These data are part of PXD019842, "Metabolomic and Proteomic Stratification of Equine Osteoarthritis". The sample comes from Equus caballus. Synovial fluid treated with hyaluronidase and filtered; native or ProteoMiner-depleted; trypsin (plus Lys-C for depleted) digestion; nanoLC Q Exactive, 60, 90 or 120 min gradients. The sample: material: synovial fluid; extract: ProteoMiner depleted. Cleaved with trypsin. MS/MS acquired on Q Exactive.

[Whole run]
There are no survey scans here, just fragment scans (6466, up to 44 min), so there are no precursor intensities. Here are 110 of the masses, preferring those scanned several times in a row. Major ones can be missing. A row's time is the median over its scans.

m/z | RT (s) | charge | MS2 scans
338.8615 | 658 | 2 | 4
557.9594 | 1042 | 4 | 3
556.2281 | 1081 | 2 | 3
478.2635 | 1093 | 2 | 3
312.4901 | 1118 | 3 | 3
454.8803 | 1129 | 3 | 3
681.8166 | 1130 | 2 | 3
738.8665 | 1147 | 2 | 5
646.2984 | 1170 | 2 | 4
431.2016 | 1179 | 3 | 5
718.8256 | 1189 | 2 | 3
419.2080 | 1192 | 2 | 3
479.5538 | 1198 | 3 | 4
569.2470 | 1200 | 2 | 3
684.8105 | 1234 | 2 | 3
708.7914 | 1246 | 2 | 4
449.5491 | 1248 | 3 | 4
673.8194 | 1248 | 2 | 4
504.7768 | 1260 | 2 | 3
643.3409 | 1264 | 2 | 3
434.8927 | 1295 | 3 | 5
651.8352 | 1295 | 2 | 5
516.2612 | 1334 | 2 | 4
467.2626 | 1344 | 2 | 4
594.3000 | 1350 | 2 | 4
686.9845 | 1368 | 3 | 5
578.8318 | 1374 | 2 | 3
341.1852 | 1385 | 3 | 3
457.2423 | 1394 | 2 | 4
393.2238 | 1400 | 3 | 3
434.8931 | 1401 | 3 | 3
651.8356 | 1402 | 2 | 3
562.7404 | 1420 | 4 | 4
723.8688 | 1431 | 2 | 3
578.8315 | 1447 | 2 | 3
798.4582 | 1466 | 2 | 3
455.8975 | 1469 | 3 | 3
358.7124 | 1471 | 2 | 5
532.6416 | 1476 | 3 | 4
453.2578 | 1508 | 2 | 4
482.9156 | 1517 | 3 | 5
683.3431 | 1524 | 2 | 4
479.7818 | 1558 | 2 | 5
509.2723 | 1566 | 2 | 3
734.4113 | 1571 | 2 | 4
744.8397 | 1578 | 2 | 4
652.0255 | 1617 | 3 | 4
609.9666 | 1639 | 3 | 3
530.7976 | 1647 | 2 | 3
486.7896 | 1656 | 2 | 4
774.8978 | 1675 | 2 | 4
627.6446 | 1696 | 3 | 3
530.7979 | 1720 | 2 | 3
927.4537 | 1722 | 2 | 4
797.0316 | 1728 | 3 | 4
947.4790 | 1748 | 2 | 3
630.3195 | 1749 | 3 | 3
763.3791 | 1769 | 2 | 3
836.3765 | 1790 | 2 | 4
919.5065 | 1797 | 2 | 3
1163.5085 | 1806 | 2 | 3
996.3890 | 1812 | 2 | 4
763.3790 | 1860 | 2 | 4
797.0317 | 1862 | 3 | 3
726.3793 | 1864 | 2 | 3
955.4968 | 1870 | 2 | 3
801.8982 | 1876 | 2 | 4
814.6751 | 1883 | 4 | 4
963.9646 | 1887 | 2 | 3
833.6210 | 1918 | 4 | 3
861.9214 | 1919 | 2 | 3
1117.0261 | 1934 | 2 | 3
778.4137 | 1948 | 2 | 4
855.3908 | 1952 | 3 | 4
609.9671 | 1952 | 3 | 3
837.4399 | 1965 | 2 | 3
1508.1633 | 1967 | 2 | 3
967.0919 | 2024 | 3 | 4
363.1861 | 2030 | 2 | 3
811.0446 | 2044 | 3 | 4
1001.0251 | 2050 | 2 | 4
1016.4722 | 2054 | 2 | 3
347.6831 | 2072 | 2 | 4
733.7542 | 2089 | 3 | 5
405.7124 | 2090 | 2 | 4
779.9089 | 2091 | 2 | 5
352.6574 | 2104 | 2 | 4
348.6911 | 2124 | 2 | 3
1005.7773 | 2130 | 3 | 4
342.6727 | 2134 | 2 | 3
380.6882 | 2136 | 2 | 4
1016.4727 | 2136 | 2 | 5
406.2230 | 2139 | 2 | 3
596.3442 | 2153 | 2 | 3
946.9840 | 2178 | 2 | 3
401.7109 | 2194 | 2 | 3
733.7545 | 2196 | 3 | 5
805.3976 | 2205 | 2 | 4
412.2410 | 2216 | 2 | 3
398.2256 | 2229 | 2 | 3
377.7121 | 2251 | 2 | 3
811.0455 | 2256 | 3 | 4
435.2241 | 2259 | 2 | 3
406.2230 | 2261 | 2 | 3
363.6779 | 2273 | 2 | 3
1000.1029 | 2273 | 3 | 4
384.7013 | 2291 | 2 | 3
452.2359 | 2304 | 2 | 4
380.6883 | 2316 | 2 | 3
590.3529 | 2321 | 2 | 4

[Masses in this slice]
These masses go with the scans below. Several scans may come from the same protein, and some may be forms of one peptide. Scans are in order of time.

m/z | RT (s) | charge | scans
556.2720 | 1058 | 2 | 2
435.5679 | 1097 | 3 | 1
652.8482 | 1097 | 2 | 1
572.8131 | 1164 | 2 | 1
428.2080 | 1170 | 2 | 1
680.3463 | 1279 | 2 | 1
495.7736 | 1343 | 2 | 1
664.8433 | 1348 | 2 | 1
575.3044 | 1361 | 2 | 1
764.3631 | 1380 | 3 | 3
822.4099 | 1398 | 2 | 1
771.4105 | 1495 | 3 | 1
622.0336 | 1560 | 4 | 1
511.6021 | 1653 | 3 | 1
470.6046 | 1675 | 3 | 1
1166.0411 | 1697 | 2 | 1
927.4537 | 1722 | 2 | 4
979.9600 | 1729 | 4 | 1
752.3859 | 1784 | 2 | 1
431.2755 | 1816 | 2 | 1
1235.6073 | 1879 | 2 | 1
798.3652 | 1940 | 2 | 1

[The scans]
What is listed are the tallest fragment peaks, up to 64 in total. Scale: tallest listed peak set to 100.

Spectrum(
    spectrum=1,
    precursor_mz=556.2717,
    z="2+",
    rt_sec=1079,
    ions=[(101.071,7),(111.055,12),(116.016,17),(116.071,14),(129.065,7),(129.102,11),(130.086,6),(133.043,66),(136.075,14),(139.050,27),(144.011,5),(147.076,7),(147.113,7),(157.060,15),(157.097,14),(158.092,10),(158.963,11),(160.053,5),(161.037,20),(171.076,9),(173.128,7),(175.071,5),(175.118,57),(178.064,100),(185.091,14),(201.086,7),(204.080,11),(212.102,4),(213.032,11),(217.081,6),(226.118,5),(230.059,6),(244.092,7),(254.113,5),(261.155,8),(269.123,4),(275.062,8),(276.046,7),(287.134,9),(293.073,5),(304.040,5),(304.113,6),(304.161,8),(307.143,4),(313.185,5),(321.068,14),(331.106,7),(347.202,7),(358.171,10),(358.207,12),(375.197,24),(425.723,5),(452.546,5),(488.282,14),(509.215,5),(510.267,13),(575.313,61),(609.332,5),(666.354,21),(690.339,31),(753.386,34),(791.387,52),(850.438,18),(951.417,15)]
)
Interpreted peaks: 175.118 [y1], 347.202 [y3], 510.267 [y4], 609.332 [y5], 666.354 [y6], 753.386 [y7], 850.438 [y8], 425.723 [y8++], 175.071 [b2], 158.092 [y1-NH3], 157.060 [b2-H2O], 244.092 [b3-H2O], 147.076 [a2], 136.075 [immonium Y]
Proposed peptide: SSSPSGVYATR
Conf.: 0.99

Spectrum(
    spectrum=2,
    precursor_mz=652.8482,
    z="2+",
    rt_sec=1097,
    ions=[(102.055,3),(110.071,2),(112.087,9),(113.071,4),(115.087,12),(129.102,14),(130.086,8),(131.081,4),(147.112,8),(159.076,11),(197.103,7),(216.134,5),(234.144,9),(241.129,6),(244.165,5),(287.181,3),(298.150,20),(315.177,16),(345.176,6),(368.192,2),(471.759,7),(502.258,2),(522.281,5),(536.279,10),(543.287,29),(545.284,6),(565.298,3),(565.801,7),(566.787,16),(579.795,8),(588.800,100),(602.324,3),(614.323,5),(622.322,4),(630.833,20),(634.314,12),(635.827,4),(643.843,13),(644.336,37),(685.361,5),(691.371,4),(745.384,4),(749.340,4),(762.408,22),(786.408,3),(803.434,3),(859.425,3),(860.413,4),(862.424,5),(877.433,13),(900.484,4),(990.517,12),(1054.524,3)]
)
Interpreted peaks: 147.112 [y1], 234.144 [y2], 691.371 [y6], 762.408 [y7], 877.433 [y8], 990.517 [y9], 602.324 [y11++], 159.076 [b2], 315.177 [b3], 543.287 [b5], 614.323 [b6], 685.361 [b7], 786.408 [b8], 471.759 [b9++], 536.279 [b10++], 579.795 [b11++], 129.102 [y1-H2O], 130.086 [y1-NH3], 216.134 [y2-H2O], 345.176 [y3-H2O], 502.258 [y4-NH3], 745.384 [y7-NH3], 859.425 [y8-H2O], 860.413 [y8-NH3], 565.298 [y10-NH3++], 298.150 [b3-NH3], 1054.524 [b10-NH3], 131.081 [a2], 287.181 [a3], 643.843 [precursor-H2O++], 644.336 [precursor-NH3++], 102.055 [immonium E], 112.087 [immonium R-NH3]
Proposed peptide: TGRIDAATRESK
Conf.: 0.99

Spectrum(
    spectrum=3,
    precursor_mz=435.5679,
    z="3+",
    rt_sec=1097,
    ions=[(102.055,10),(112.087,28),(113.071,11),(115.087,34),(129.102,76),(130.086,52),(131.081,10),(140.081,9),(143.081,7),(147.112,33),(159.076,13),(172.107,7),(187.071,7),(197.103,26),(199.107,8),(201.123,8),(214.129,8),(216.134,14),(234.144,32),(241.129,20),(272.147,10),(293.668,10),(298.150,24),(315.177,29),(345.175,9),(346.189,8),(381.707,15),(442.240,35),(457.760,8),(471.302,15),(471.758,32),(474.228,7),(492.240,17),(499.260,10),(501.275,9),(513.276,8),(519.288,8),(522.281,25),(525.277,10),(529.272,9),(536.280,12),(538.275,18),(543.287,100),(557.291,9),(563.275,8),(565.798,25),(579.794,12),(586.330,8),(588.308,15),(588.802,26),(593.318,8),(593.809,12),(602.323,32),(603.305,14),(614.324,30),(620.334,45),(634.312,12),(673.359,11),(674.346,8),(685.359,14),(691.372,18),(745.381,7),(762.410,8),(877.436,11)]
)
Same neutral mass as scan 2, at another charge and at about the same time. Recurring here: that scan's b10++, b11++, y1, y2, y6, y7, y8 and y11++.
Interpreted peaks: 147.112 [y1], 234.144 [y2], 519.288 [y4], 620.334 [y5], 691.372 [y6], 346.189 [y6++], 762.410 [y7], 381.707 [y7++], 877.436 [y8], 602.323 [y11++], 159.076 [b2], 315.177 [b3], 543.287 [b5], 272.147 [b5++], 614.324 [b6], 685.359 [b7], 471.758 [b9++], 536.280 [b10++], 579.794 [b11++], 129.102 [y1-H2O], 130.086 [y1-NH3], 216.134 [y2-H2O], 345.175 [y3-H2O], 501.275 [y4-H2O], 603.305 [y5-NH3], 673.359 [y6-H2O], 674.346 [y6-NH3], 745.381 [y7-NH3], 593.318 [y11-H2O++], 593.809 [y11-NH3++], 298.150 [b3-NH3], 525.277 [b5-H2O], 131.081 [a2], 586.330 [a6], 115.087 [internal AA-CO], 143.081 [internal AA], 187.071 [internal DA], 214.129 [internal GR], 442.240 [internal GRID], 474.228 [internal TRES], 102.055 [immonium E], 112.087 [immonium R-NH3]
Proposed peptide: TGRIDAATRESK
Conf.: 0.99

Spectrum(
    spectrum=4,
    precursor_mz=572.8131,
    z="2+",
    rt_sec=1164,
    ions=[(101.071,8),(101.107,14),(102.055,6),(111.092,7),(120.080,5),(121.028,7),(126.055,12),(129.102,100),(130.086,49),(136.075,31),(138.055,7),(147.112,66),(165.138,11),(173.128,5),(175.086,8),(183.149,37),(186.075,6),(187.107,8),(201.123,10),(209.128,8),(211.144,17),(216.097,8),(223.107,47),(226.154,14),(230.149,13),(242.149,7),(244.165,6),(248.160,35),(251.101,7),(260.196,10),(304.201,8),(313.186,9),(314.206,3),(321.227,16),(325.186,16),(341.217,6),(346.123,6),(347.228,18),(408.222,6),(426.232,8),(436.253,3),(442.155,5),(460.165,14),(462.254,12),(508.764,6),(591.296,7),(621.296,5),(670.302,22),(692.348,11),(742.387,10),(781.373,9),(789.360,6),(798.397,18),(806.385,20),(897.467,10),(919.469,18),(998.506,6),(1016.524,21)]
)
Interpreted peaks: 147.112 [y1], 248.160 [y2], 347.228 [y3], 462.254 [y4], 591.296 [y5], 692.348 [y6], 806.385 [y7], 919.469 [y8], 1016.524 [y9], 508.764 [y9++], 226.154 [b2], 798.397 [b7], 897.467 [b8], 998.506 [b9], 129.102 [y1-H2O], 130.086 [y1-NH3], 230.149 [y2-H2O], 789.360 [y7-NH3], 209.128 [b2-NH3], 321.227 [b3-H2O], 436.253 [b4-NH3], 781.373 [b7-NH3], 101.107 [a1], 173.128 [internal VT-CO], 183.149 [internal PL-CO], 201.123 [internal VT], 211.144 [internal PL], 216.097 [internal NT], 325.186 [internal PLN], 346.123 [internal TED], 426.232 [internal PLNT], 460.165 [internal NTED], 670.302 [internal PLNTED], 102.055 [immonium E]
Proposed peptide: KPLNTEDVTK
Conf.: 0.99

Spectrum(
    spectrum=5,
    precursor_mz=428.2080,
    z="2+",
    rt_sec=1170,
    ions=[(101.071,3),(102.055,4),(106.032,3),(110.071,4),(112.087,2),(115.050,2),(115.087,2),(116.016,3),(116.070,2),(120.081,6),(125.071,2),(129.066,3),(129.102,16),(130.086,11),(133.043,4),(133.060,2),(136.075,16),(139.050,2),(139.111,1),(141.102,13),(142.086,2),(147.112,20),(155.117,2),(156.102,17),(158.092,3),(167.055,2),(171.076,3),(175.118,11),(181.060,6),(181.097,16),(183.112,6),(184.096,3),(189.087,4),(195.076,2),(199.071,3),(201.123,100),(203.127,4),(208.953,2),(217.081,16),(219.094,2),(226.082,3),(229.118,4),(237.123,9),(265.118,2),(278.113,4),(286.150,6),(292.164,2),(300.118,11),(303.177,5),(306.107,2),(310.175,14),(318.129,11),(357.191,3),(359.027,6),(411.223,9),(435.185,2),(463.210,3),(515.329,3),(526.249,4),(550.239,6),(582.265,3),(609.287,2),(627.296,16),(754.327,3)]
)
Interpreted peaks: 147.112 [y1], 310.175 [y2], 411.223 [y3], 526.249 [y4], 627.296 [y5], 229.118 [b2], 129.102 [y1-H2O], 130.086 [y1-NH3], 292.164 [y2-H2O], 609.287 [y5-H2O], 201.123 [a2], 189.087 [internal TD-CO], 199.071 [internal TD-H2O], 217.081 [internal TD], 237.123 [internal TY-CO], 265.118 [internal TY], 300.118 [internal TDT-H2O], 318.129 [internal TDT], 136.075 [immonium Y]
Proposed peptide: DITDTYK
Conf.: 0.85

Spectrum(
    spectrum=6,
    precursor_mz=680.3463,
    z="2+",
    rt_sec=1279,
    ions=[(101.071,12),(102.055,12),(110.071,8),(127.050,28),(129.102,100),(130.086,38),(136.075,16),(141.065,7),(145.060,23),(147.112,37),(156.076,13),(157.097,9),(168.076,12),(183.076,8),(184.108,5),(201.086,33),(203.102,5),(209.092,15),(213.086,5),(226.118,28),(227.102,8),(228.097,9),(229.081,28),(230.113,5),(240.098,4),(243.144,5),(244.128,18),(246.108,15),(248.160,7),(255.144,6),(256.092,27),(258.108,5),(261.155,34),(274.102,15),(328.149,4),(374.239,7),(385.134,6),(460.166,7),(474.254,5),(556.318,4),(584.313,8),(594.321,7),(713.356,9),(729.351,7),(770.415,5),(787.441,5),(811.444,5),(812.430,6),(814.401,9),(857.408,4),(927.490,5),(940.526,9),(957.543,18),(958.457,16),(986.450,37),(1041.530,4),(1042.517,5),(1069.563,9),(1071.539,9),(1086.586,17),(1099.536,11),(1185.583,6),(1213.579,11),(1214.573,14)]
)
Interpreted peaks: 147.112 [y1], 261.155 [y2], 374.239 [y3], 787.441 [y6], 957.543 [y8], 1086.586 [y9], 594.321 [y10++], 274.102 [b2], 460.166 [b4], 729.351 [b6], 857.408 [b7], 986.450 [b8], 1099.536 [b9], 1213.579 [b10], 129.102 [y1-H2O], 130.086 [y1-NH3], 243.144 [y2-H2O], 244.128 [y2-NH3], 770.415 [y6-NH3], 940.526 [y8-NH3], 1069.563 [y9-NH3], 256.092 [b2-H2O], 385.134 [b3-H2O], 145.060 [a1], 246.108 [a2], 958.457 [a8], 1071.539 [a9], 1185.583 [a10], 230.113 [internal QE-CO], 240.098 [internal QE-H2O], 258.108 [internal QE], 101.071 [immonium Q], 102.055 [immonium E], 1214.573 [b10 isotope]
Proposed peptide: [+57.0215]-DTEGLRQELNK
Conf.: 0.85
Other possibilities: D[+57.0215]TEGLRQELNK, probability 0.05
The peaks do not settle the modification site.

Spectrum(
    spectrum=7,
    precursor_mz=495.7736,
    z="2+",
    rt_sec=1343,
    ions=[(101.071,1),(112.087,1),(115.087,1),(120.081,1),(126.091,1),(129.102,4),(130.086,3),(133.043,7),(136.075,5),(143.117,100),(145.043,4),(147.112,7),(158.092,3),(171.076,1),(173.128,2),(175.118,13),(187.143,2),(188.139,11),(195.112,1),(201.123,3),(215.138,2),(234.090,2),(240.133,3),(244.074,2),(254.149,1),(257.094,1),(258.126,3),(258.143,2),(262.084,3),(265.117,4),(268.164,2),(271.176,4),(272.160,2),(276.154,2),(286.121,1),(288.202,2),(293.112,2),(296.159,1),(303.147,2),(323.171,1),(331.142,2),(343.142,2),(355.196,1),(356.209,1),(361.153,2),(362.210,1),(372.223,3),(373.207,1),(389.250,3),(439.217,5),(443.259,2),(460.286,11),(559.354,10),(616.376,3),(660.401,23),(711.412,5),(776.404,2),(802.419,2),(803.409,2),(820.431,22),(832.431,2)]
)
Interpreted peaks: 175.118 [y1], 288.202 [y2], 389.250 [y3], 460.286 [y4], 559.354 [y5], 660.401 [y6], 820.431 [y7], 331.142 [b2], 158.092 [y1-NH3], 271.176 [y2-NH3], 372.223 [y3-NH3], 443.259 [y4-NH3], 802.419 [y7-H2O], 803.409 [y7-NH3], 143.117 [a1], 303.147 [a2], 173.128 [internal TV-CO], 187.143 [internal TL-CO], 201.123 [internal TV], 215.138 [internal TL], 234.090 [internal C[+57.0215]T-CO], 244.074 [internal C[+57.0215]T-H2O], 254.149 [internal TVA-H2O], 262.084 [internal C[+57.0215]T], 272.160 [internal TVA], 343.142 [internal C[+57.0215]TV-H2O], 361.153 [internal C[+57.0215]TV], 373.207 [internal TVAT], 112.087 [immonium R-NH3], 133.043 [immonium C(cam)]
Proposed peptide: [+57.0215]-LC[+57.0215]TVATLR
Conf.: 0.90

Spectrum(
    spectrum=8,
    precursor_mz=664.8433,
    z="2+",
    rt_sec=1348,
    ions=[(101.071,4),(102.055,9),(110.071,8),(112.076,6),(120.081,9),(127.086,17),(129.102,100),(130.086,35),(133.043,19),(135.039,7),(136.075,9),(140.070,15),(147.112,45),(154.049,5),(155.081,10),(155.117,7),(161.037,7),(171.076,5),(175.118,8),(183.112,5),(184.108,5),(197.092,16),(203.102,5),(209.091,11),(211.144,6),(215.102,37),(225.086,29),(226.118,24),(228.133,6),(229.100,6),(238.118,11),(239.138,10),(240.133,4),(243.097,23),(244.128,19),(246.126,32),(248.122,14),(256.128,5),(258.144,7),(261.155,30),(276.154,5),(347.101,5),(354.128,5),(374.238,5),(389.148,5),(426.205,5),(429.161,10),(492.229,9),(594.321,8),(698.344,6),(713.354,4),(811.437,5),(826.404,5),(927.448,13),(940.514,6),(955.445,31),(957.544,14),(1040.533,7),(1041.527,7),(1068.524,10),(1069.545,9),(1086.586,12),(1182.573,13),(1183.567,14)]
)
Relative to scan 6, the neutral mass is about 31.01 Da lighter. The peaks in common include that scan's y1, y2, y3, y8, y9 and y10++. Moved by the same mass: that scan's b2 to 243.097, b4 to 429.161, b6 to 698.344, b7 to 826.404, b8 to 955.445.
Interpreted peaks: 147.112 [y1], 261.155 [y2], 374.238 [y3], 957.544 [y8], 1086.586 [y9], 594.321 [y10++], 243.097 [b2], 429.161 [b4], 698.344 [b6], 826.404 [b7], 955.445 [b8], 1068.524 [b9], 1182.573 [b10], 129.102 [y1-H2O], 130.086 [y1-NH3], 244.128 [y2-NH3], 940.514 [y8-NH3], 225.086 [b2-H2O], 354.128 [b3-H2O], 215.102 [a2], 927.448 [a8], 1040.533 [a9], 228.133 [internal LN], 101.071 [immonium Q], 102.055 [immonium E], 1183.567 [b10 isotope]
Proposed peptide: [+26.0157]-DTEGLRQELNK
Conf.: 0.85

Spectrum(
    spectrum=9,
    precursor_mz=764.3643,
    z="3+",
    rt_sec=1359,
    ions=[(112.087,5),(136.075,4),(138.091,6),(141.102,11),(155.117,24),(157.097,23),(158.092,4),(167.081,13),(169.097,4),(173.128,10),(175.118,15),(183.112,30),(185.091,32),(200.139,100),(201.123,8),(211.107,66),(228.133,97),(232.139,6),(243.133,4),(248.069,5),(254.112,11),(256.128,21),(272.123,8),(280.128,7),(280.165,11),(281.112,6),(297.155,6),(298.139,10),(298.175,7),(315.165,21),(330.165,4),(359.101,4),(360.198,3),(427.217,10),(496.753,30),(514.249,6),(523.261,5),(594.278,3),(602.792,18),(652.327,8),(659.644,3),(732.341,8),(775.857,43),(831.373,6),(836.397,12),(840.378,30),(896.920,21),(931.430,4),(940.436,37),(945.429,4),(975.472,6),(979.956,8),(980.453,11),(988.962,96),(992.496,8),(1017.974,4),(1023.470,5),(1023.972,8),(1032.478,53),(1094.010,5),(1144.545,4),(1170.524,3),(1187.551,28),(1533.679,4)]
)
Interpreted peaks: 175.118 [y1], 232.139 [y2], 360.198 [y3], 523.261 [y4], 836.397 [y7], 992.496 [y8], 496.753 [y8++], 602.792 [y10++], 652.327 [y11++], 732.341 [y12++], 775.857 [y13++], 840.378 [y14++], 896.920 [y15++], 940.436 [y16++], 988.962 [y17++], 659.644 [y17+++], 1032.478 [y18++], 228.133 [b2], 315.165 [b3], 158.092 [y1-NH3], 975.472 [y8-NH3], 1187.551 [y10-NH3], 594.278 [y10-NH3++], 1533.679 [y13-NH3], 831.373 [y14-H2O++], 931.430 [y16-H2O++], 979.956 [y17-H2O++], 980.453 [y17-NH3++], 1023.470 [y18-H2O++], 1023.972 [y18-NH3++], 211.107 [b2-NH3], 297.155 [b3-H2O], 298.139 [b3-NH3], 200.139 [a2], 157.097 [internal SP-CO], 167.081 [internal SP-H2O], 173.128 [internal LS-CO], 183.112 [internal LS-H2O], 185.091 [internal SP], 201.123 [internal LS], 243.133 [internal LE], 248.069 [internal SC[+57.0215]], 254.112 [internal SPS-H2O], 272.123 [internal SPS], 280.165 [internal LSP-H2O], 298.175 [internal LSP], 330.165 [internal SLE], 427.217 [internal PSLE], 514.249 [internal PSLES], 112.087 [immonium R-NH3], 136.075 [immonium Y]
Proposed peptide: NLSPSLESC[+57.0215]VPDRGQQYQGR
Conf.: 0.99

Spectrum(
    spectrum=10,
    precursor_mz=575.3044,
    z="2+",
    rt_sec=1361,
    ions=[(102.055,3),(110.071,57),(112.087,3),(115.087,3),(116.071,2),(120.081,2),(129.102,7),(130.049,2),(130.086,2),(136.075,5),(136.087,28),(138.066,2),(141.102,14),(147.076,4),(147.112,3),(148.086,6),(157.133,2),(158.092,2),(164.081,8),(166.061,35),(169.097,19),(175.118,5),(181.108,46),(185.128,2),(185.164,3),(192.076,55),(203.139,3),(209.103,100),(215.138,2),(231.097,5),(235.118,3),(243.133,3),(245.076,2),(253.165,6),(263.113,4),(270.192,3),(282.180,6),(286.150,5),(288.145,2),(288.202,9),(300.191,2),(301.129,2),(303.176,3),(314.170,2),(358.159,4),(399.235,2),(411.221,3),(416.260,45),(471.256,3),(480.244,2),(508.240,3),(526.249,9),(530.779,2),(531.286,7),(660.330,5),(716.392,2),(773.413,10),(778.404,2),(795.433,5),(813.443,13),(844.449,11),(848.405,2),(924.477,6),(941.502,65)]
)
Interpreted peaks: 147.076 [y1], 303.176 [y2], 416.260 [y3], 531.286 [y4], 660.330 [y5], 773.413 [y6], 844.449 [y7], 941.502 [y8], 471.256 [y8++], 209.103 [b2], 130.049 [y1-NH3], 286.150 [y2-NH3], 399.235 [y3-NH3], 924.477 [y8-NH3], 530.779 [y9-H2O++], 288.145 [b3-H2O], 181.108 [a2], 141.102 [internal PA-CO], 157.133 [internal AL-CO], 169.097 [internal PA], 185.128 [internal AL], 215.138 [internal LE-CO], 235.118 [internal HP], 243.133 [internal LE], 245.076 [internal ED], 270.192 [internal LR], 282.180 [internal PAL], 314.170 [internal ALE], 358.159 [internal LED], 411.221 [internal PALE], 526.249 [internal PALED], 102.055 [immonium E], 110.071 [immonium H], 112.087 [immonium R-NH3]
Proposed peptide: AHPALEDLRQ
Conf.: 0.99

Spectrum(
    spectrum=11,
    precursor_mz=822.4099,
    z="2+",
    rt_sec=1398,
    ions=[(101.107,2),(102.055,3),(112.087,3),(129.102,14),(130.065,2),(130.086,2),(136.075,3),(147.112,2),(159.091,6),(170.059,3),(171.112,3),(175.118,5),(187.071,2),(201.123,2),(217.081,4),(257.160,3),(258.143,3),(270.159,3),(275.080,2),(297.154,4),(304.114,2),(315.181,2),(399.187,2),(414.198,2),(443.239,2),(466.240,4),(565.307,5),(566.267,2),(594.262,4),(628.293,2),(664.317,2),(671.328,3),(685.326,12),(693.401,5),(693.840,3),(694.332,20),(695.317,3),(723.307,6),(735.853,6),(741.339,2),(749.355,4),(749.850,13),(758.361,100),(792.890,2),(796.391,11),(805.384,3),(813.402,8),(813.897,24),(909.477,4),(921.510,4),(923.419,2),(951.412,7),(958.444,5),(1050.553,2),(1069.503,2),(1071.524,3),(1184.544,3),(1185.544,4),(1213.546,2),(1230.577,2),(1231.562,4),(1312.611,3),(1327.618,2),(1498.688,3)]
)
Interpreted peaks: 147.112 [y1], 693.401 [y5], 921.510 [y7], 1050.553 [y8], 758.361 [y11++], 315.181 [b2], 443.239 [b3], 594.262 [b4], 723.307 [b5], 951.412 [b7], 1213.546 [b9], 685.326 [b10++], 749.355 [b11++], 129.102 [y1-H2O], 130.086 [y1-NH3], 257.160 [y2-H2O], 258.143 [y2-NH3], 1184.544 [y9-NH3], 1312.611 [y10-NH3], 1498.688 [y11-NH3], 749.850 [y11-NH3++], 101.107 [a1], 566.267 [a4], 923.419 [a7], 1185.544 [a9], 813.402 [precursor-H2O++], 813.897 [precursor-NH3++], 102.055 [immonium E], 112.087 [immonium R-NH3], 136.075 [immonium Y], 159.091 [immonium W]
Proposed peptide: KWQEEVEVYRQK plus a sodium ion in place of a proton (+21.982 Da), site not determined
Conf.: 0.90

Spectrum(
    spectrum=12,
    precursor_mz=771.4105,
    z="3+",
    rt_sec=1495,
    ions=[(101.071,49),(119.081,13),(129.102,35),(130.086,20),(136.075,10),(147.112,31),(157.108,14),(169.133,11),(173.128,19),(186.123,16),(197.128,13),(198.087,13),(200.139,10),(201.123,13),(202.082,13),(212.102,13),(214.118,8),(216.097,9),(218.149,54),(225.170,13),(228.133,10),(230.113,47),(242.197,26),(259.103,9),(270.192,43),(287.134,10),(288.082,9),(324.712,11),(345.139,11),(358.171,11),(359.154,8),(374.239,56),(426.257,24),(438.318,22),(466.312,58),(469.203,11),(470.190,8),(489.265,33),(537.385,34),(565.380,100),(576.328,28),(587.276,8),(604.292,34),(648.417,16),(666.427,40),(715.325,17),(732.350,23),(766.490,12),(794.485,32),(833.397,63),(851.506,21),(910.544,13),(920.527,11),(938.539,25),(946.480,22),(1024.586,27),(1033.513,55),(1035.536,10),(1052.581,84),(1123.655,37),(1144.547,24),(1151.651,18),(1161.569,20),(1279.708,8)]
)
Interpreted peaks: 147.112 [y1], 218.149 [y2], 374.239 [y4], 489.265 [y5], 604.292 [y6], 732.350 [y7], 833.397 [y8], 946.480 [y9], 1033.513 [y10], 1161.569 [y11], 270.192 [b2], 466.312 [b4], 565.380 [b5], 666.427 [b6], 794.485 [b7], 851.506 [b8], 426.257 [b8++], 938.539 [b9], 1052.581 [b10], 1151.651 [b11], 576.328 [b11++], 1279.708 [b12], 129.102 [y1-H2O], 130.086 [y1-NH3], 200.139 [y2-H2O], 201.123 [y2-NH3], 715.325 [y7-NH3], 1144.547 [y11-NH3], 648.417 [b6-H2O], 324.712 [b6-H2O++], 920.527 [b9-H2O], 242.197 [a2], 438.318 [a4], 537.385 [a5], 766.490 [a7], 910.544 [a9], 1024.586 [a10], 1123.655 [a11], 169.133 [internal PV-CO], 186.123 [internal NV-CO], 197.128 [internal PV], 198.087 [internal QS-H2O], 202.082 [internal SN], 212.102 [internal TQ-H2O], 214.118 [internal NV], 216.097 [internal QS], 228.133 [internal VQ], 230.113 [internal TQ], 259.103 [internal GSN], 287.134 [internal TQG], 288.082 [internal DDG], 345.139 [internal TQD], 358.171 [internal GSNV], 101.071 [immonium Q]
Proposed peptide: RIPVVTQGSNVQSLTQDDGVAK
Conf.: 0.99

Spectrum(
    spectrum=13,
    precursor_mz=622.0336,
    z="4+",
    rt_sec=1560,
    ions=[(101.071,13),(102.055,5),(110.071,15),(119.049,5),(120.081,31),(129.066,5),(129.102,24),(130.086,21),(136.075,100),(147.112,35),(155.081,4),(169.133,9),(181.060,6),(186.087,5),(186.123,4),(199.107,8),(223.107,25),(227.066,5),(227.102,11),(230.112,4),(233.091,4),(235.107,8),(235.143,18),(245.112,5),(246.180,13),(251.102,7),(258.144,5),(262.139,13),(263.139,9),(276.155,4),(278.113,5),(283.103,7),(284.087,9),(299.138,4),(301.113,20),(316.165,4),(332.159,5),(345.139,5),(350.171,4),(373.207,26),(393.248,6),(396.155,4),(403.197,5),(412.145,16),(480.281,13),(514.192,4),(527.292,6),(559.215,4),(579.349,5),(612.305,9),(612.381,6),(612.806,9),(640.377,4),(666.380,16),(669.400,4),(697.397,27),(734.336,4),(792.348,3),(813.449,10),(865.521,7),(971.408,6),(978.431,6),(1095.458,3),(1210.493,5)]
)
Interpreted peaks: 147.112 [y1], 276.155 [y2], 373.207 [y3], 734.336 [y11++], 263.139 [b2], 350.171 [b3], 129.102 [y1-H2O], 130.086 [y1-NH3], 258.144 [y2-H2O], 978.431 [y15-NH3++], 332.159 [b3-H2O], 235.143 [a2], 199.107 [internal PE-CO], 223.107 [internal YS-CO], 227.102 [internal PE], 233.091 [internal YS-H2O], 251.102 [internal YS], 278.113 [internal YN], 102.055 [immonium E], 110.071 [immonium H], 120.081 [immonium F], 136.075 [immonium Y]
Proposed peptide: VYSYYNLDETC[+57.0215]TRFYHPEK
Conf.: 0.90

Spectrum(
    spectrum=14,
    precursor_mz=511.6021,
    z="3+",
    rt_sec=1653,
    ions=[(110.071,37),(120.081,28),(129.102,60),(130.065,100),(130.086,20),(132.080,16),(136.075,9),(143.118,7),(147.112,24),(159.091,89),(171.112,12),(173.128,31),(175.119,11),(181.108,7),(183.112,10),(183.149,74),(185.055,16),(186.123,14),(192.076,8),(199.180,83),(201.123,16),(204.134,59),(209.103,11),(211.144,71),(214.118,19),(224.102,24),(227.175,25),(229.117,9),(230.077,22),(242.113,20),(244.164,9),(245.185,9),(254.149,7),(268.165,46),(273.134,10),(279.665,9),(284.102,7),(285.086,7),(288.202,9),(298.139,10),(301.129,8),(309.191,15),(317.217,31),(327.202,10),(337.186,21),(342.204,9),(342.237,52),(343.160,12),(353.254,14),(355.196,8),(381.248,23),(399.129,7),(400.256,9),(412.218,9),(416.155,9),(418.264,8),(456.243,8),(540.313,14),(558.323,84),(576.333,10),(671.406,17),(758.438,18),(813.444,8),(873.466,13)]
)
Interpreted peaks: 147.112 [y1], 204.134 [y2], 317.217 [y3], 418.264 [y4], 576.333 [y6], 227.175 [b2], 342.204 [b3], 456.243 [b4], 129.102 [y1-H2O], 130.086 [y1-NH3], 186.123 [y2-H2O], 400.256 [y4-H2O], 201.123 [y4-NH3++], 558.323 [y6-H2O], 279.665 [y6-H2O++], 671.406 [y7-H2O], 758.438 [y8-H2O], 873.466 [y9-H2O], 199.180 [a2], 343.160 [internal LDN], 416.155 [internal DNW], 159.091 [immonium W]
Proposed peptide: LLDNWDSLGTTLGK
Conf.: 0.99

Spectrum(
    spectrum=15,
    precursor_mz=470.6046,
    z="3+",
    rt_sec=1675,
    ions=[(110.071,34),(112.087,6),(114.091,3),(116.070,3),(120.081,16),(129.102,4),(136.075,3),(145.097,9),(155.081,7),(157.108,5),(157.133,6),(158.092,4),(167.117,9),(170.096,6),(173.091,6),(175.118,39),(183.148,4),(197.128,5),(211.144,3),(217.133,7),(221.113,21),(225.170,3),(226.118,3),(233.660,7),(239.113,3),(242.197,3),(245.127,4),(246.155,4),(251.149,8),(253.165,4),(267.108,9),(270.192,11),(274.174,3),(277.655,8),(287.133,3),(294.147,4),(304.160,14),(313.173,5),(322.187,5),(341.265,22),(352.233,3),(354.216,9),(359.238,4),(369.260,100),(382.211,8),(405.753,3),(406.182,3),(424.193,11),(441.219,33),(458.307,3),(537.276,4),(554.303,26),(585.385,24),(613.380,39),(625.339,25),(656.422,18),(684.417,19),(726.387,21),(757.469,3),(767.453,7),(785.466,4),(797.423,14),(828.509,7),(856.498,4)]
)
Interpreted peaks: 175.118 [y1], 304.160 [y2], 441.219 [y3], 221.113 [y3++], 554.303 [y4], 277.655 [y4++], 625.339 [y5], 313.173 [y5++], 726.387 [y6], 797.423 [y7], 270.192 [b2], 369.260 [b3], 233.660 [b4++], 613.380 [b5], 684.417 [b6], 785.466 [b7], 856.498 [b8], 157.108 [y1-H2O], 158.092 [y1-NH3], 287.133 [y2-NH3], 424.193 [y3-NH3], 537.276 [y4-NH3], 253.165 [b2-NH3], 352.233 [b3-NH3], 767.453 [b7-H2O], 242.197 [a2], 341.265 [a3], 585.385 [a5], 656.422 [a6], 757.469 [a7], 828.509 [a8], 145.097 [internal AT-CO], 155.081 [internal AT-H2O], 173.091 [internal AT], 197.128 [internal VP], 217.133 [internal PF-CO], 239.113 [internal HE-CO], 245.127 [internal PF], 251.149 [internal LH], 267.108 [internal HE], 322.187 [internal ALH], 110.071 [immonium H], 112.087 [immonium R-NH3], 120.081 [immonium F]
Proposed peptide: RLVPFATALHER
Conf.: 0.99

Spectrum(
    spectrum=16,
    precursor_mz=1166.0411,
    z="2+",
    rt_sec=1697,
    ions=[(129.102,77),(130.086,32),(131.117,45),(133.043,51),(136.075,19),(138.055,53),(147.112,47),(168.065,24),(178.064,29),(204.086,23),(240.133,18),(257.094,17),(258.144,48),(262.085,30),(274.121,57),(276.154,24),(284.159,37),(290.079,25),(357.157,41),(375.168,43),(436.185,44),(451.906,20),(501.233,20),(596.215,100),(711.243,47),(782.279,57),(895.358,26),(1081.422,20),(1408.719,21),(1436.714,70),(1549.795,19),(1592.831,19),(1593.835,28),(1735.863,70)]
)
Interpreted peaks: 147.112 [y1], 276.154 [y2], 436.185 [y3], 596.215 [y4], 711.243 [y5], 782.279 [y6], 895.358 [y7], 1081.422 [y9], 274.121 [b2], 375.168 [b3], 1436.714 [b13], 1549.795 [b14], 1735.863 [b16], 129.102 [y1-H2O], 130.086 [y1-NH3], 258.144 [y2-H2O], 357.157 [b3-H2O], 1408.719 [a13], 262.085 [internal C[+57.0215]T], 290.079 [internal C[+57.0215]E], 133.043 [immonium C(cam)], 136.075 [immonium Y]
Proposed peptide: LC[+57.0215]TVATLRATYGELADC[+57.0215]C[+57.0215]EK
Conf.: 0.99

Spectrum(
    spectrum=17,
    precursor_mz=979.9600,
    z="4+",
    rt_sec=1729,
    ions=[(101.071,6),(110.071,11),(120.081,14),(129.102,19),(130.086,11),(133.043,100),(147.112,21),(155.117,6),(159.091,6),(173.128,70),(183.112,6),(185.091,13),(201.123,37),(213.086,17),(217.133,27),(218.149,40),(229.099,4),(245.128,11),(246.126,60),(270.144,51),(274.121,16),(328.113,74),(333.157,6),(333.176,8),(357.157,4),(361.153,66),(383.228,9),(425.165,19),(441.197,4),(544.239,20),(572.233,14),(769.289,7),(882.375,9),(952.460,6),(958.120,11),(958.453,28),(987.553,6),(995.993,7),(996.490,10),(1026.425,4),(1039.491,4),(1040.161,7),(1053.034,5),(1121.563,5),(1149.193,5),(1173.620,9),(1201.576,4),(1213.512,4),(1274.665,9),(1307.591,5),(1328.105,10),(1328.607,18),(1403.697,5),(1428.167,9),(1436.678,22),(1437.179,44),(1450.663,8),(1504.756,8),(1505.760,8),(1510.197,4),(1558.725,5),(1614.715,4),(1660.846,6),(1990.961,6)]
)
Interpreted peaks: 147.112 [y1], 218.149 [y2], 333.176 [y3], 987.553 [y9], 1173.620 [y11], 1274.665 [y12], 1403.697 [y13], 1504.756 [y14], 1660.846 [y16], 1990.961 [y19], 995.993 [y19++], 1436.678 [y27++], 958.120 [y27+++], 1510.197 [y28++], 1558.725 [y29++], 1039.491 [y29+++], 201.123 [b2], 361.153 [b3], 129.102 [y1-H2O], 130.086 [y1-NH3], 1428.167 [y27-NH3++], 183.112 [b2-H2O], 173.128 [a2], 333.157 [a3], 328.113 [internal PDD], 425.165 [internal PDDP], 441.197 [internal LPDD], 572.233 [internal PDDPF], 101.071 [immonium Q], 110.071 [immonium H], 120.081 [immonium F], 133.043 [immonium C(cam)], 159.091 [immonium W], 958.453 [y27+++ isotope], 996.490 [y19++ isotope], 1437.179 [y27++ isotope], 1505.760 [y14 isotope]
Proposed peptide: TVC[+57.0215]LPDDPFPSGTEC[+57.0215]HISGWGVTETGEGSRQLLDAK
Conf.: 0.90

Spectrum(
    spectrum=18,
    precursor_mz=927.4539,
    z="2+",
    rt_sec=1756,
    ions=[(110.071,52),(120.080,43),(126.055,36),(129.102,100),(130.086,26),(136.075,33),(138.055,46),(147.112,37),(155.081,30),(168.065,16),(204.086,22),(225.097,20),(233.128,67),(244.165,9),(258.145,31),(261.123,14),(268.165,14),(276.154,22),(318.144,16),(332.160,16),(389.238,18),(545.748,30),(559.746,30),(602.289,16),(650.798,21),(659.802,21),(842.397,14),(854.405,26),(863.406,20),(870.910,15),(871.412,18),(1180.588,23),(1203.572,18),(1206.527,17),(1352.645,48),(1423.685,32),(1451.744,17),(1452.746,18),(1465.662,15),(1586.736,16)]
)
Interpreted peaks: 147.112 [y1], 276.154 [y2], 389.238 [y3], 1180.588 [y10], 1352.645 [y12], 1423.685 [y13], 1586.736 [y14], 842.397 [y15++], 870.910 [y16++], 268.165 [b3], 559.746 [b11++], 659.802 [b13++], 1465.662 [b14], 854.405 [b16++], 129.102 [y1-H2O], 130.086 [y1-NH3], 258.145 [y2-H2O], 650.798 [b13-H2O++], 155.081 [internal GP], 233.128 [internal PY-CO], 261.123 [internal PY], 318.144 [internal GPY], 332.160 [internal PYA], 110.071 [immonium H], 120.080 [immonium F], 136.075 [immonium Y], 871.412 [y16++ isotope]
Proposed peptide: LGPYAGDVEGHLSFLEK, carrying a sodium ion in place of a proton (+21.982 Da) at an undetermined site
Conf.: 0.90

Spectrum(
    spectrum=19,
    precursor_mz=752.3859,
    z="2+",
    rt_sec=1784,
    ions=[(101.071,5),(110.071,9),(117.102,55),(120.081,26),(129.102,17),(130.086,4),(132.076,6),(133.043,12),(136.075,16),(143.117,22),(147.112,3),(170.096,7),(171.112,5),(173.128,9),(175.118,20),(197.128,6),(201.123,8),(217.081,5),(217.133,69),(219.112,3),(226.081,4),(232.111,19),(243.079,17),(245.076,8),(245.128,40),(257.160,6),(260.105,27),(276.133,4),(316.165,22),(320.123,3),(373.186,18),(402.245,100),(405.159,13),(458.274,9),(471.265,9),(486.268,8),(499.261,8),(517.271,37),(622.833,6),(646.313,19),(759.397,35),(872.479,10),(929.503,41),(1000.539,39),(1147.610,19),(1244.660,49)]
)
Interpreted peaks: -
Proposed peptide: no peptide assigned

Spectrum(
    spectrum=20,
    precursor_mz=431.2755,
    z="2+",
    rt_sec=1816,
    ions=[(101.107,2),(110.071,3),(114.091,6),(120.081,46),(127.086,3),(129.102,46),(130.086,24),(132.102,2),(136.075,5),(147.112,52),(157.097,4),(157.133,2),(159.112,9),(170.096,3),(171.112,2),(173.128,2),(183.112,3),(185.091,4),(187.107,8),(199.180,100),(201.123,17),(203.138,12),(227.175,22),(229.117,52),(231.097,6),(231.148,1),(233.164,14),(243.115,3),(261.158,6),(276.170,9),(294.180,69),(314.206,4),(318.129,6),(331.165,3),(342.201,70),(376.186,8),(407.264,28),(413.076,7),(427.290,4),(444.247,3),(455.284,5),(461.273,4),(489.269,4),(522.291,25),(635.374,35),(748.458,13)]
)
Interpreted peaks: 147.112 [y1], 294.180 [y2], 407.264 [y3], 522.291 [y4], 635.374 [y5], 748.458 [y6], 227.175 [b2], 455.284 [b4], 129.102 [y1-H2O], 130.086 [y1-NH3], 276.170 [y2-H2O], 199.180 [a2], 427.290 [a4], 201.123 [internal ID-CO], 229.117 [internal ID], 233.164 [internal LF-CO], 261.158 [internal LF], 342.201 [internal IID], 376.186 [internal DLF], 489.269 [internal IDLF], 101.107 [immonium K], 120.081 [immonium F]
Proposed peptide: IIIDLFK
Conf.: 0.99

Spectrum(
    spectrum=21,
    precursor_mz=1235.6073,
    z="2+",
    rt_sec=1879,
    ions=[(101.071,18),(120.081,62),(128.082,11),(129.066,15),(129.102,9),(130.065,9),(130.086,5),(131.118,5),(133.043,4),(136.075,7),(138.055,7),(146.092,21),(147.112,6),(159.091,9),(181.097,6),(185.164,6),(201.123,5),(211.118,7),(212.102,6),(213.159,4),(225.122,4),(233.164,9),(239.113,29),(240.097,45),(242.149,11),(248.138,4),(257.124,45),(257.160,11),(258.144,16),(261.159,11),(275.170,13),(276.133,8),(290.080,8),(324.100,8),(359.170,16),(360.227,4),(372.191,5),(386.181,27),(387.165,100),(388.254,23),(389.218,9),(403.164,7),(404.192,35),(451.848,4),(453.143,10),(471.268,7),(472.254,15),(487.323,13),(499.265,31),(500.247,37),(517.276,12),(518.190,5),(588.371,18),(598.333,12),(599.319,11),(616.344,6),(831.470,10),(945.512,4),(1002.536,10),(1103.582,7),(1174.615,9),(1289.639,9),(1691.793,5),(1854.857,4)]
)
Interpreted peaks: 147.112 [y1], 275.170 [y2], 388.254 [y3], 487.323 [y4], 588.371 [y5], 831.470 [y7], 945.512 [y8], 1002.536 [y9], 1103.582 [y10], 1174.615 [y11], 1289.639 [y12], 1691.793 [y15], 1854.857 [y16], 257.124 [b2], 404.192 [b3], 517.276 [b4], 616.344 [b5], 129.102 [y1-H2O], 130.086 [y1-NH3], 257.160 [y2-H2O], 258.144 [y2-NH3], 239.113 [b2-H2O], 240.097 [b2-NH3], 386.181 [b3-H2O], 387.165 [b3-NH3], 499.265 [b4-H2O], 500.247 [b4-NH3], 598.333 [b5-H2O], 599.319 [b5-NH3], 101.071 [a1], 185.164 [internal LV-CO], 201.123 [internal TV], 213.159 [internal LV], 233.164 [internal FL-CO], 242.149 [internal LQ], 248.138 [internal QF-CO], 261.159 [internal FL], 276.133 [internal QF], 290.080 [internal C[+57.0215]E], 324.100 [internal YC[+57.0215]], 360.227 [internal FLV], 389.218 [internal QFL], 403.164 [internal C[+57.0215]EI], 453.143 [internal YC[+57.0215]E], 518.190 [internal C[+57.0215]EID], 120.081 [immonium F], 133.043 [immonium C(cam)], 136.075 [immonium Y], 159.091 [immonium W]
Proposed peptide: QQFLVYC[+57.0215]EIDATGNGWTVLQK
Conf.: 0.99

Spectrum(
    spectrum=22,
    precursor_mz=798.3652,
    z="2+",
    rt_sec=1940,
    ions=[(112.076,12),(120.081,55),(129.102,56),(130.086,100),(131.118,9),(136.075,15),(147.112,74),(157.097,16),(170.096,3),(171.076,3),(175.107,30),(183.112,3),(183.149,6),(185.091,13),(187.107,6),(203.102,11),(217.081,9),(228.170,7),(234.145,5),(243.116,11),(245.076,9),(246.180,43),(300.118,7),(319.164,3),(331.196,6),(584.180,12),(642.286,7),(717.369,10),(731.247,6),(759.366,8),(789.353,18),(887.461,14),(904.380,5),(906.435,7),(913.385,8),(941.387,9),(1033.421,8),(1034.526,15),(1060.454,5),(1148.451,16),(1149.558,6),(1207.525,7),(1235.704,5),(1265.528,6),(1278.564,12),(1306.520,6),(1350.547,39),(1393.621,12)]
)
Interpreted peaks: 147.112 [y1], 246.180 [y2], 1149.558 [y9], 1393.621 [y11], 203.102 [b2], 584.180 [b5], 731.247 [b6], 941.387 [b8], 1350.547 [b11], 129.102 [y1-H2O], 130.086 [y1-NH3], 228.170 [y2-H2O], 185.091 [b2-H2O], 300.118 [b3-H2O], 175.107 [a2], 913.385 [a8], 789.353 [precursor-H2O++], 217.081 [internal TD], 245.076 [internal DE], 120.081 [immonium F]
Proposed peptide: TTDEDFPLFFDVK with a sodium ion in place of a proton (+21.982 Da) (unlocalised)
Conf.: 0.90

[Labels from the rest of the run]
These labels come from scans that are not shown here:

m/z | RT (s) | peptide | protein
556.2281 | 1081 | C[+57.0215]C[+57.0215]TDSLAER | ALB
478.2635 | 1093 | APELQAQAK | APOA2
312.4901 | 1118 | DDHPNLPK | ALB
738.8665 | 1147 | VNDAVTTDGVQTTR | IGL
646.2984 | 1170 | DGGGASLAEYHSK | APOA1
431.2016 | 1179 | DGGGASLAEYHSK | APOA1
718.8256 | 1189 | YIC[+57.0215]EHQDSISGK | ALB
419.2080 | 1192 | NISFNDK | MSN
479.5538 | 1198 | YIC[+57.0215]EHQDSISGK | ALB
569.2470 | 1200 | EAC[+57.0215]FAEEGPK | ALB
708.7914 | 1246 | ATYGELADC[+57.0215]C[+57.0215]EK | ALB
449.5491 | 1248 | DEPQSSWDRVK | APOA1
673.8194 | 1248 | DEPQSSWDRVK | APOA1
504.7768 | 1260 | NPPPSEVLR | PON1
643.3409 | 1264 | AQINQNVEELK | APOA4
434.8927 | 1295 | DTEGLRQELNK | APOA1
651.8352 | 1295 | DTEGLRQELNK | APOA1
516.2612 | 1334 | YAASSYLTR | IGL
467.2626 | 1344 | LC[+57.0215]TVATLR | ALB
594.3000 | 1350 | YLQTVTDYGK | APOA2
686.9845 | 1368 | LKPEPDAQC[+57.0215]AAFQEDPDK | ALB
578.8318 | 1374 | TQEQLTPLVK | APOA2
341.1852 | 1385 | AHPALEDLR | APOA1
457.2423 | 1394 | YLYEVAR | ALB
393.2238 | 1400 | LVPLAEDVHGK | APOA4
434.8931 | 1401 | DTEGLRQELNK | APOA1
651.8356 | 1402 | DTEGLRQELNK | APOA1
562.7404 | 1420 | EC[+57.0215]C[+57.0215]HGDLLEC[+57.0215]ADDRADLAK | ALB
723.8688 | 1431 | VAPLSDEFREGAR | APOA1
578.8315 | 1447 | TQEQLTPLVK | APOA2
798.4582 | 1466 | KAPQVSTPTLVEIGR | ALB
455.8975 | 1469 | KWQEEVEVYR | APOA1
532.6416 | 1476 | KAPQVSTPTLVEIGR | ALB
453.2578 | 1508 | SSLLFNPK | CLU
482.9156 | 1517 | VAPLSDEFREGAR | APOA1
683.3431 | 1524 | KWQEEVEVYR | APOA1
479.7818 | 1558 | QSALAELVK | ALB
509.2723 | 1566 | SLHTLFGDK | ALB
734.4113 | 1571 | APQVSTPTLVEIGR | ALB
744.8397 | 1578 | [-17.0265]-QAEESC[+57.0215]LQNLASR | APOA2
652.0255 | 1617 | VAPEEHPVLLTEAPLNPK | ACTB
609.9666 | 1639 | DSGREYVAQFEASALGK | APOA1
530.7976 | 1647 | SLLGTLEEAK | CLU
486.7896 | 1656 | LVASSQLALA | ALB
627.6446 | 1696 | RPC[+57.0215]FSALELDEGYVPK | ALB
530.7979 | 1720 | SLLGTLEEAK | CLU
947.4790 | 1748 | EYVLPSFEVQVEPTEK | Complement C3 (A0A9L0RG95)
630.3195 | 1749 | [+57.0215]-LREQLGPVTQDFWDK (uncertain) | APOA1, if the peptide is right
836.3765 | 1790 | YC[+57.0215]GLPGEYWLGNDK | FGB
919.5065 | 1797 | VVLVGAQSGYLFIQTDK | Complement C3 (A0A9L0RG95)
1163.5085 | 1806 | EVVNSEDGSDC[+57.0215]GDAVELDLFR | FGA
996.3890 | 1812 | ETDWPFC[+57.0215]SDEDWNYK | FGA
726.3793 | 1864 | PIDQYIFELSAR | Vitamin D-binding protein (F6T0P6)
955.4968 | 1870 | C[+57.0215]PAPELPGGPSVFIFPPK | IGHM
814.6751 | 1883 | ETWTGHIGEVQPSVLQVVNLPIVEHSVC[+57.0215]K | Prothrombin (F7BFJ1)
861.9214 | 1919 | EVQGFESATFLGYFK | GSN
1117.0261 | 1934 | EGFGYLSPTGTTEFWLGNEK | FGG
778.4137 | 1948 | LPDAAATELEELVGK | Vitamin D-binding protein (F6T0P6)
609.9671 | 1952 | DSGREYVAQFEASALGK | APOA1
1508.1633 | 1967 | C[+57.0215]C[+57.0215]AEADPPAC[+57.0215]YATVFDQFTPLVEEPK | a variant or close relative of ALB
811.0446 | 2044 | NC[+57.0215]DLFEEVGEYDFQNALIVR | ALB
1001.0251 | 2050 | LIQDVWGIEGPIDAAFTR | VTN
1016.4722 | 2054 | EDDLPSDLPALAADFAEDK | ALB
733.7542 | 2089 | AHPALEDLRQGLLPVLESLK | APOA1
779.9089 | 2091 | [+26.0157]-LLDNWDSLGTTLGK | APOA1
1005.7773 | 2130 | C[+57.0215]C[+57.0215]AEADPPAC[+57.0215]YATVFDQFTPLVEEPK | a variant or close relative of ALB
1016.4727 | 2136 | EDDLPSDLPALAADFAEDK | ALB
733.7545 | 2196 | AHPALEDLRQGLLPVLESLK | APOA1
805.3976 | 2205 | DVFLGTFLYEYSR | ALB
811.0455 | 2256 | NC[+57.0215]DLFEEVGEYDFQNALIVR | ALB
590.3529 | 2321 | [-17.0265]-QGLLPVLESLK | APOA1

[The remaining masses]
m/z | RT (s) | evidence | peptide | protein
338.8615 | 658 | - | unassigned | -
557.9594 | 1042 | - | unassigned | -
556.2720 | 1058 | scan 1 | SSSPSGVYATR | VIM
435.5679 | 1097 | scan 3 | TGRIDAATRESK | FGG
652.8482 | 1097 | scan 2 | TGRIDAATRESK | FGG
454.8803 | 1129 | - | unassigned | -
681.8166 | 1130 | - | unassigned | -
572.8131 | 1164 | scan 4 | KPLNTEDVTK | F13A1
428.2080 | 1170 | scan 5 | DITDTYK | F13A1
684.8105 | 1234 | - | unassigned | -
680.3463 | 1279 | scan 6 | [+57.0215]-DTEGLRQELNK (site uncertain) | APOA1
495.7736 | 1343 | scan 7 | [+57.0215]-LC[+57.0215]TVATLR | ALB
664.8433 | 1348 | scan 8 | [+26.0157]-DTEGLRQELNK | APOA1
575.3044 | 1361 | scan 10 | AHPALEDLRQ | APOA1
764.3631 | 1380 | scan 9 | NLSPSLESC[+57.0215]VPDRGQQYQGR | Prothrombin (F7BFJ1)
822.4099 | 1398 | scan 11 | KWQEEVEVYRQK plus a sodium ion in place of a proton (+21.982 Da), site not determined | APOA1
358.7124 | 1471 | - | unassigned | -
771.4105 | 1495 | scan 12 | RIPVVTQGSNVQSLTQDDGVAK | Complement C3 (A0A9L0RG95)
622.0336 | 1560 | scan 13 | VYSYYNLDETC[+57.0215]TRFYHPEK | Complement C3 (A0A9L0RG95)
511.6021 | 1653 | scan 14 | LLDNWDSLGTTLGK | APOA1
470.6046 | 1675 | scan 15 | RLVPFATALHER | APOA4
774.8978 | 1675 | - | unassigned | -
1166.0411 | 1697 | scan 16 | LC[+57.0215]TVATLRATYGELADC[+57.0215]C[+57.0215]EK | ALB
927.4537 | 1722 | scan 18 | LGPYAGDVEGHLSFLEK plus a sodium ion in place of a proton (+21.982 Da), site not determined | APOA4
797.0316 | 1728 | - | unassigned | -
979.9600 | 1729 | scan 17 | TVC[+57.0215]LPDDPFPSGTEC[+57.0215]HISGWGVTETGEGSRQLLDAK | HABP2
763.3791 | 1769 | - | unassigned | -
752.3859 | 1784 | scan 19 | unassigned | -
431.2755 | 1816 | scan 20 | IIIDLFK | SERPIND1
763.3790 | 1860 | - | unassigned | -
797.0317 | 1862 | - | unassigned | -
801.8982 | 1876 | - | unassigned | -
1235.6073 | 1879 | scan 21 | QQFLVYC[+57.0215]EIDATGNGWTVLQK | FGG
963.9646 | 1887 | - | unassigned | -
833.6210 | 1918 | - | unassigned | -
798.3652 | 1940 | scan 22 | TTDEDFPLFFDVK and a sodium ion in place of a proton (+21.982 Da), position not fixed by the fragments | Prothrombin (F7BFJ1)
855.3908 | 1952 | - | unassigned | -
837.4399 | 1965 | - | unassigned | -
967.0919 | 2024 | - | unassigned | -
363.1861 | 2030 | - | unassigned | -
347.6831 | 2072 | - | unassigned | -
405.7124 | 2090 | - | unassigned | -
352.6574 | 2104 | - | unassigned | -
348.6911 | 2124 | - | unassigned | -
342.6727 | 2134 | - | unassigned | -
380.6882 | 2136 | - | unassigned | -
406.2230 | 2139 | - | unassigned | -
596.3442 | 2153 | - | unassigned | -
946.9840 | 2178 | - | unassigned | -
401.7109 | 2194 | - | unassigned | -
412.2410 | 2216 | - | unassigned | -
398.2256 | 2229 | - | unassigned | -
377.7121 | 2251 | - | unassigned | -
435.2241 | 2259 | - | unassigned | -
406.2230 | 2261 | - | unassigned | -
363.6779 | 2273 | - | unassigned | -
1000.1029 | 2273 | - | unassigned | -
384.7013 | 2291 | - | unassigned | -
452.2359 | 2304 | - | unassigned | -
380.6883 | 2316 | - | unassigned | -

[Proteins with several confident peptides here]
- Scans 2, 3 and 21: 2 peptides of Fibrinogen gamma chain (FGG, F6W2Y1). These scans cover residues 102-113 and 209-229 of its 444 residues.
- Scans 4 and 5: 2 peptides of Coagulation factor XIII A chain (F13A1, F6UZI2). These scans cover residues 477-483 and 505-514 of its 732 residues.
- Scans 6, 8, 10, 11 and 14: 4 peptides of Apolipoprotein A-I (APOA1, A0A9L0RR06). These scans cover residues 69-82, 101-111, 130-141 and 215-224 of its 251 residues.
- Scans 7 and 16: 2 peptides of Albumin (ALB, P35747). These scans cover residues 98-117 of its 607 residues.
- Scans 9 and 22: 2 peptides of Prothrombin (F2, F7BFJ1). These scans cover residues 205-224 and 315-327 of its 622 residues.
- Scans 12 and 13: 2 peptides of Complement C3 (C3, A0A9L0RG95). These scans cover residues 459-480 and 1552-1570 of its 1736 residues.
- Scans 15 and 18: 2 peptides of Apolipoprotein A-IV (APOA4, A0A5F5PEE6). These scans cover residues 79-90 and 329-345 of its 381 residues.